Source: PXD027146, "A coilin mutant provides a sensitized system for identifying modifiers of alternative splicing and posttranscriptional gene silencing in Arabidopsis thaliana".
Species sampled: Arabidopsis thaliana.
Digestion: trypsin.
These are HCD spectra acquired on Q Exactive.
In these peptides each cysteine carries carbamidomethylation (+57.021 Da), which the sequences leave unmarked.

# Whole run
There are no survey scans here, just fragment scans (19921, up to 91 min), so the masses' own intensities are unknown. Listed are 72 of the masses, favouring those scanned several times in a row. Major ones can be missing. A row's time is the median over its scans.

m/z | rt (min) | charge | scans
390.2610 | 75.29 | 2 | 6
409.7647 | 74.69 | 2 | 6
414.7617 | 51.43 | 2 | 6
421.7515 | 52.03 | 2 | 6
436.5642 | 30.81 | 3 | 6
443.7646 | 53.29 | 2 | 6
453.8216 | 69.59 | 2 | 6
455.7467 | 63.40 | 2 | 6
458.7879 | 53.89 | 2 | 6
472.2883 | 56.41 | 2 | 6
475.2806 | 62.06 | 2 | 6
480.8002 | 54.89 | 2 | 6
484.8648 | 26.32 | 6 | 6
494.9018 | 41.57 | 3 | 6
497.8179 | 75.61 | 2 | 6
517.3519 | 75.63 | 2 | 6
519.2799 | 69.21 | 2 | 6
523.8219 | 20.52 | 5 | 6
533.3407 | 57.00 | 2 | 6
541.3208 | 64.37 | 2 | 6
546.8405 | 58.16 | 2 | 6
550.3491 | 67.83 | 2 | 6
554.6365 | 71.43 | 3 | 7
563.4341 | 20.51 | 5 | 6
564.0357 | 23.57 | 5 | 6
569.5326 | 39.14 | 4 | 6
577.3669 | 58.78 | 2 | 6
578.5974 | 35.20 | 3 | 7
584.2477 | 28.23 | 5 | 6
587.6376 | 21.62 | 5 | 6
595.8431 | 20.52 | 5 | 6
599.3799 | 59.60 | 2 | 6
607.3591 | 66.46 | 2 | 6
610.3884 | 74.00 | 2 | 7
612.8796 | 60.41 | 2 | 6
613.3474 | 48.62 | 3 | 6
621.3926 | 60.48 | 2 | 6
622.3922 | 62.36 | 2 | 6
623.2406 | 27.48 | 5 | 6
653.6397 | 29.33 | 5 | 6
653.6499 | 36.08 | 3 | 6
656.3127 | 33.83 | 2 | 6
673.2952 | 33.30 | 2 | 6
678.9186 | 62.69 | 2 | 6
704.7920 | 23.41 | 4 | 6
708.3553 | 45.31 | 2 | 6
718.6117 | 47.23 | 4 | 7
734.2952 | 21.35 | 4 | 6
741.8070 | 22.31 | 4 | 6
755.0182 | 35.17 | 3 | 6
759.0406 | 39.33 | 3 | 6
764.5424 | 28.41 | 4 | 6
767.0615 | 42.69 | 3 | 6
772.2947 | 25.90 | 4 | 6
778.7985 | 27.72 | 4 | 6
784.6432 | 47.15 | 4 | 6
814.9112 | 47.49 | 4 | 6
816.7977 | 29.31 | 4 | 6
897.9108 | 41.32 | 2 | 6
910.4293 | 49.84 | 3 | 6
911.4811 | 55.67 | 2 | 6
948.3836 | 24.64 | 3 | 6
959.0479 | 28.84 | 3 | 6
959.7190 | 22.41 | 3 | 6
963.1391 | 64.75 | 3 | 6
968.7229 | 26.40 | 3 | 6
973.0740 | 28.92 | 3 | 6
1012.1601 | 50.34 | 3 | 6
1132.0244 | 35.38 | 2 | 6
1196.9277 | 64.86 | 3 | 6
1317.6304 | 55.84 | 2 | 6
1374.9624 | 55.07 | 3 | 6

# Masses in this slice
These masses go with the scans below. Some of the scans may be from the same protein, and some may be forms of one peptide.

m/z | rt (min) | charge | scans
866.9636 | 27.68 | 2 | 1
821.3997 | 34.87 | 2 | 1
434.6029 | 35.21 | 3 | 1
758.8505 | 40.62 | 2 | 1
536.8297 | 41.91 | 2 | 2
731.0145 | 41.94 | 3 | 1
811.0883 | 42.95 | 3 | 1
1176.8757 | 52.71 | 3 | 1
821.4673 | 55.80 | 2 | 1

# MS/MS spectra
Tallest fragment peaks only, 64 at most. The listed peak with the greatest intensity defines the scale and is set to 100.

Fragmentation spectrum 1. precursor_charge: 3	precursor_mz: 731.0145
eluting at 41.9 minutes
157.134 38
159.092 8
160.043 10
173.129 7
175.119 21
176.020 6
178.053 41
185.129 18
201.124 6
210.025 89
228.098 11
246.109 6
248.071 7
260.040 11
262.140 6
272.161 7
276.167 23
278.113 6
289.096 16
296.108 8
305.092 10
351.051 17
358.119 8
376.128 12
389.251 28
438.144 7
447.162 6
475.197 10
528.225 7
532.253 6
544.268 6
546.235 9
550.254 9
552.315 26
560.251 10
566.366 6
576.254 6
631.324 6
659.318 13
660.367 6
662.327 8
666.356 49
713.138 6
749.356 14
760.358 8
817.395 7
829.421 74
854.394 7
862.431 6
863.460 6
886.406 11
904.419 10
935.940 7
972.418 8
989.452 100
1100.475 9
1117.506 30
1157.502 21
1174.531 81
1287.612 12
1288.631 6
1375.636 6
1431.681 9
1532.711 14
Ion assignments:
157.134 → a2
173.129 → IS-CO internal
175.119 → y1
185.129 → b2
201.124 → IS internal
228.098 → TGS-H2O internal
246.109 → TGS internal
248.071 → SC internal
272.161 → b3
276.167 → y2
278.113 → YN internal
289.096 → QC internal
305.092 → SCG internal
376.128 → SCGA internal
389.251 → y3
438.144 → CYN internal
532.253 → a6
550.254 → y8-H2O^2+
552.315 → y4
560.251 → b6
631.324 → a7
659.318 → b7
666.356 → y5
817.395 → b9
829.421 → y6
886.406 → b10-H2O
904.419 → b10
972.418 → y7-NH3
989.452 → y7
1100.475 → y8-NH3
1117.506 → y8
1157.502 → y9-NH3
1174.531 → y9
1287.612 → y10
1431.681 → y12
1532.711 → y13
Best match: AISCGAVTGSLGQCYNYLTR
Reliability: firm, 99%
Competing matches: n/a
Protein: Non-specific lipid-transfer protein 5 (LTP5, Q9XFS7)

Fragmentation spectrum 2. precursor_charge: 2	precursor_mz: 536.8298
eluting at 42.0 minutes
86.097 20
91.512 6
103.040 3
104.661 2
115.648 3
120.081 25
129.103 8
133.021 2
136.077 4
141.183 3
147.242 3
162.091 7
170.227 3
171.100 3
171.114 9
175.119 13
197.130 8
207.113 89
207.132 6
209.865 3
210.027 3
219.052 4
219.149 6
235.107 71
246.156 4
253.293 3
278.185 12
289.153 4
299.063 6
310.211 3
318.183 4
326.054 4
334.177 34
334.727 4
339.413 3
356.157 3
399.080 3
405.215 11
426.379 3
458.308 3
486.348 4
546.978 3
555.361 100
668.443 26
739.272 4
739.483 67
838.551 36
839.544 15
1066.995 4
Ion assignments:
86.097 → immonium L/I
120.081 → immonium F
171.114 → VA internal
175.119 → y1
197.130 → PV internal
207.113 → a2
235.107 → b2
246.156 → y2
278.185 → y5^2+
310.211 → LPV internal
318.183 → FVA internal
334.177 → b3
334.727 → y6^2+
405.215 → b4
458.308 → y4
555.361 → y5
668.443 → y6
739.483 → y7
838.551 → y8
Best match: SFVALPVIAR
Reliability: firm, 99%
Competing matches: n/a
Protein: Small ribosomal subunit protein uS17c (RPS17, P16180)

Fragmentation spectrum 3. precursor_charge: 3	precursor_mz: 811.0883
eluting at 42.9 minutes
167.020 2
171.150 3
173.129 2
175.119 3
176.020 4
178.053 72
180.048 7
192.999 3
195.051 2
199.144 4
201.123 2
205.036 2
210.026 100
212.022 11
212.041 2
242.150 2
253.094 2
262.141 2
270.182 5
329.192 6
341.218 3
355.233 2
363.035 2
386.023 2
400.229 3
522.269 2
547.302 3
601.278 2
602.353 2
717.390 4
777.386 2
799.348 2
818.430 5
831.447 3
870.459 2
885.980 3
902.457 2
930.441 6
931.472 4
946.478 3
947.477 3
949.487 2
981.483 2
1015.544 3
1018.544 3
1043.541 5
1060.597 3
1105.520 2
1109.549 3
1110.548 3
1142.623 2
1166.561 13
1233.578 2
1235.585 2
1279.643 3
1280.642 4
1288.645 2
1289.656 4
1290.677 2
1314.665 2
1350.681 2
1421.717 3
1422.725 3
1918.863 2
Ion assignments:
201.123 → y2-NH3
522.269 → b10^2+
602.353 → y6
717.390 → y7
799.348 → b8-H2O
818.430 → y8
902.457 → a9
930.441 → b9
931.472 → y18^2+
1015.544 → a10
1018.544 → y10
1043.541 → b10
1289.656 → y13
1314.665 → b13
Best match: SRTPGACSLIVGDVSITDGDLVAK
Reliability: good, 90%
Competing matches: n/a
Protein: Probable glucan 1,3-alpha-glucosidase (PSL5, Q9FN05)

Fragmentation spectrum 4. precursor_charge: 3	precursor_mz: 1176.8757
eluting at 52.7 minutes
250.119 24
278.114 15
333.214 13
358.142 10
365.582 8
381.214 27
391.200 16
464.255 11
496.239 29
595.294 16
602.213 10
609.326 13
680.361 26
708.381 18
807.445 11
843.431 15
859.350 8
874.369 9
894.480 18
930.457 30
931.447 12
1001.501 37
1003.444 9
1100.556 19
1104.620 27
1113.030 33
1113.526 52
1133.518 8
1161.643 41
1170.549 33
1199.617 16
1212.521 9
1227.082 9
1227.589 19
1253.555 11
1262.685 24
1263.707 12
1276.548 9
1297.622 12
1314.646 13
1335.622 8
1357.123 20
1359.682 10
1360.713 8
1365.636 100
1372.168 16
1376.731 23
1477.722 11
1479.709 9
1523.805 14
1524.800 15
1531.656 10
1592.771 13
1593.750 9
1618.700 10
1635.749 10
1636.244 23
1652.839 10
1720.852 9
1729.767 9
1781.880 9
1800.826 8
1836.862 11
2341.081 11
Ion assignments:
333.214 → y3
358.142 → PME internal
464.255 → y4
595.294 → y5
602.213 → PMEED internal
680.361 → y13-NH3^2+
708.381 → y6
807.445 → y7
874.369 → b15^2+
894.480 → y8
1104.620 → y10
1161.643 → y11
1227.589 → y22^2+
1262.685 → y12
1376.731 → y13
1523.805 → y14
1524.800 → y14 isotope
1618.700 → b14
1635.749 → y29^2+
1636.244 → y29^2+ isotope
1652.839 → y15
1781.880 → y16
Best match: SK[Carbamyl]PMEEDTNQGKTEEEEFNTGPLSVLMMSVK
Reliability: good, 85%
Competing matches: n/a
Protein: Small nuclear ribonucleoprotein Sm D2 (At2g47640, Q8RUH0)

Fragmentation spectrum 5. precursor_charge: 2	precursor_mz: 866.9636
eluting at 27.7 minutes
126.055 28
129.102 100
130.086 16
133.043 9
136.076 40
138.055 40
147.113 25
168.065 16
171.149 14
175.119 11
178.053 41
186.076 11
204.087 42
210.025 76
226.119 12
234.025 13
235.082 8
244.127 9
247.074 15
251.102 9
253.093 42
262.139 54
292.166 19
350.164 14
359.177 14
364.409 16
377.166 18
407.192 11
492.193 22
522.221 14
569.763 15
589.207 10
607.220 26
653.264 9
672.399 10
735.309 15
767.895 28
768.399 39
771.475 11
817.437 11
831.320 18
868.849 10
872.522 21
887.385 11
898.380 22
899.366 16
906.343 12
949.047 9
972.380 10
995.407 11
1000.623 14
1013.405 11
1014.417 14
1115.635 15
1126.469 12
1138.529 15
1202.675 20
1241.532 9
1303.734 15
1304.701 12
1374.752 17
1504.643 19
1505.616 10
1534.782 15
Ion assignments:
133.043 → immonium C(cam)
171.149 → a2
175.119 → y1
359.177 → b3
672.399 → y6
767.895 → y14^2+
768.399 → y14^2+ isotope
771.475 → y7
817.437 → y15^2+
872.522 → y8
1000.623 → y9
1115.635 → y10
1202.675 → y11
1303.734 → y12
1374.752 → y13
1534.782 → y14
Best match: VVCATSDKTVAVEVVR
Reliability: firm, 99%
Competing matches: n/a
Protein: Small ribosomal subunit protein uS17c (RPS17, P16180)

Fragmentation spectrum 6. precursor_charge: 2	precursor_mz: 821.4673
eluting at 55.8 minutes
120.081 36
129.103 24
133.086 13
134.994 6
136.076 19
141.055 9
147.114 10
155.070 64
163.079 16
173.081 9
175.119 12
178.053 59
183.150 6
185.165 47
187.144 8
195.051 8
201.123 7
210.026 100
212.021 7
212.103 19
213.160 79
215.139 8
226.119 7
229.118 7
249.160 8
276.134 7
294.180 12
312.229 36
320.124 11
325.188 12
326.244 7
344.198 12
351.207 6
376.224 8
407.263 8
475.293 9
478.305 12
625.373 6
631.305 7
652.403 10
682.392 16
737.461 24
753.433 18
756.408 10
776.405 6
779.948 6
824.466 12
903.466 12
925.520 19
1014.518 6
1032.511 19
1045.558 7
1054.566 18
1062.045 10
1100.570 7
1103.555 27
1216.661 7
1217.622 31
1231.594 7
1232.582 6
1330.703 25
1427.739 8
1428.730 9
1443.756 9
Ion assignments:
120.081 → immonium F
129.103 → y1-H2O
136.076 → immonium Y
147.114 → y1
185.165 → a2
213.160 → b2
276.134 → AGF internal
294.180 → y2
312.229 → b3
326.244 → LVL internal
376.224 → VLY internal
407.263 → y3
478.305 → y4
625.373 → y5
682.392 → y6
753.433 → y7
824.466 → y8
925.520 → y9
1054.566 → y10
1217.622 → y11
1330.703 → y12
Best match: VLVLYETAAGFALFK
Reliability: firm, 99%
Competing matches: n/a
Protein: Probable nucleolar protein 5-2 (NOP5-2, Q9MAB3)

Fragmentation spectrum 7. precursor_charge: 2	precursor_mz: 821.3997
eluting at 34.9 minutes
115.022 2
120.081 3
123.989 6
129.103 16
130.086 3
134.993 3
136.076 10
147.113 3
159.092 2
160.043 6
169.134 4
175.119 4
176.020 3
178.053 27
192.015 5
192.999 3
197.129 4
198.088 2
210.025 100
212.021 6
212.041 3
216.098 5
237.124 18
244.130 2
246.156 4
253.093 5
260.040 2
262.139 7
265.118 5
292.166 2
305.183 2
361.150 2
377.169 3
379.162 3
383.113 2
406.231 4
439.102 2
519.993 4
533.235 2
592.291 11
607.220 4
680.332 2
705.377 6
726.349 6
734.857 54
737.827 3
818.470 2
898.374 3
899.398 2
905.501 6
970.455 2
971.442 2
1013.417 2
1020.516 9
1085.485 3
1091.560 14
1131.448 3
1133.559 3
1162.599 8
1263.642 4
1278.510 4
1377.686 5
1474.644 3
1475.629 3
Ion assignments:
129.103 → y1-H2O
130.086 → y1-NH3
136.076 → immonium Y
147.113 → y1
237.124 → a2
244.130 → TAA internal
265.118 → b2
305.183 → y3
361.150 → b3-H2O
379.162 → b3
406.231 → y4
533.235 → b5-H2O
592.291 → y6
705.377 → y7
818.470 → y8
905.501 → y9
1020.516 → y10
1091.560 → y11
1162.599 → y12
1263.642 → y13
1377.686 → y14
Best match: TYNTAADSLLGETSAK
Reliability: firm, 99%
Competing matches: n/a
Protein: Probable nucleolar protein 5-2 (NOP5-2, Q9MAB3)

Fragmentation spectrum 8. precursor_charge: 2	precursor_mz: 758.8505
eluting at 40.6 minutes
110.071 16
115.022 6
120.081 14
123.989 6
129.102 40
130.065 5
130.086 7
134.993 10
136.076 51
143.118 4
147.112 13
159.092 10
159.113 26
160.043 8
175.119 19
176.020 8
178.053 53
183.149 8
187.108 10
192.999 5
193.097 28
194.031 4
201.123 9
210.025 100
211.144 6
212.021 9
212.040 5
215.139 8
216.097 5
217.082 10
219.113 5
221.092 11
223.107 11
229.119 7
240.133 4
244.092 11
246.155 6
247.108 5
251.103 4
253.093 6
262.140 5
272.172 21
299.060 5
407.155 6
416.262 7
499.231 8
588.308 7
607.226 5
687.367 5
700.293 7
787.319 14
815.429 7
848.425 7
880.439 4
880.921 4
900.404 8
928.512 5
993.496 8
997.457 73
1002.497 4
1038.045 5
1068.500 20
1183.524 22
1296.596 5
Ion assignments:
136.076 → immonium Y
175.119 → y1
193.097 → a2
221.092 → b2
246.155 → y2
499.231 → y8^2+
700.293 → y5
787.319 → y6
900.404 → y7
997.457 → y8
1068.500 → y9
1183.524 → y10
1296.596 → y11
Best match: GYIDAPLSYCMAR
Reliability: firm, 99%
Competing matches: n/a
Protein: Defensin-like protein 194 (ATTI3, O22867)

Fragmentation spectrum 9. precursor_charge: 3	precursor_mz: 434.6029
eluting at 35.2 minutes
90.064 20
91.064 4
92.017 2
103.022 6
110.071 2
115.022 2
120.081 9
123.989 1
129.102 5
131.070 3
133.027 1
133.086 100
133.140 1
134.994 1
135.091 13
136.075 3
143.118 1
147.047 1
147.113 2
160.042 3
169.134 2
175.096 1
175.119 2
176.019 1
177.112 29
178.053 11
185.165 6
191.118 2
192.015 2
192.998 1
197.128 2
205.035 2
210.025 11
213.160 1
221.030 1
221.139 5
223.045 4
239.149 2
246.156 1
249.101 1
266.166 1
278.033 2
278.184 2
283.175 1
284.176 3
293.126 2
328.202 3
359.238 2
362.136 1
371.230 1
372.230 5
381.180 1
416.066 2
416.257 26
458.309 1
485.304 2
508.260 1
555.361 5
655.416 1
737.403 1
Against scan 2, this peptide measures about 229.14 Da heavier. Shared peaks include scan 2's y1, y2, y4, y5 and y5^2+.
Ion assignments:
120.081 → immonium F
175.119 → y1
246.156 → y2
278.184 → y5^2+
359.238 → y3
458.309 → y4
555.361 → y5
Best match: TKSFVALPVIAR
Reliability: good, 90%
Competing matches: n/a
Protein: Small ribosomal subunit protein uS17c (RPS17, P16180)

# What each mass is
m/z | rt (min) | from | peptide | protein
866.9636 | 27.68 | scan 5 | VVCATSDKTVAVEVVR | RPS17
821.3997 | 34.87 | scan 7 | TYNTAADSLLGETSAK | NOP5-2
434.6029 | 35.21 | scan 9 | TKSFVALPVIAR | RPS17
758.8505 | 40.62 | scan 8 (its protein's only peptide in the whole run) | GYIDAPLSYCMAR | ATTI3 (rests on one peptide)
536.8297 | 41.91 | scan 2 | SFVALPVIAR | RPS17
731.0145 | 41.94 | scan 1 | AISCGAVTGSLGQCYNYLTR | LTP5
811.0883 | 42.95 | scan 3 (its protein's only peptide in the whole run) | SRTPGACSLIVGDVSITDGDLVAK | PSL5 (rests on one peptide)
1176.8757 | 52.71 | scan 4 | SK[Carbamyl]PMEEDTNQGKTEEEEFNTGPLSVLMMSVK | Small nuclear ribonucleoprotein Sm D2 (Q8RUH0)
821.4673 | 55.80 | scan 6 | VLVLYETAAGFALFK | NOP5-2

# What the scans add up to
- Scans 2, 5 and 9: 3 peptides of Small ribosomal subunit protein uS17c (RPS17, P16180). These scans cover residues 57-72 and 115-126 of its 149 residues.
- Scans 6 and 7: 2 peptides of Probable nucleolar protein 5-2 (NOP5-2, Q9MAB3). These scans cover residues 2-16 and 435-450 of its 533 residues.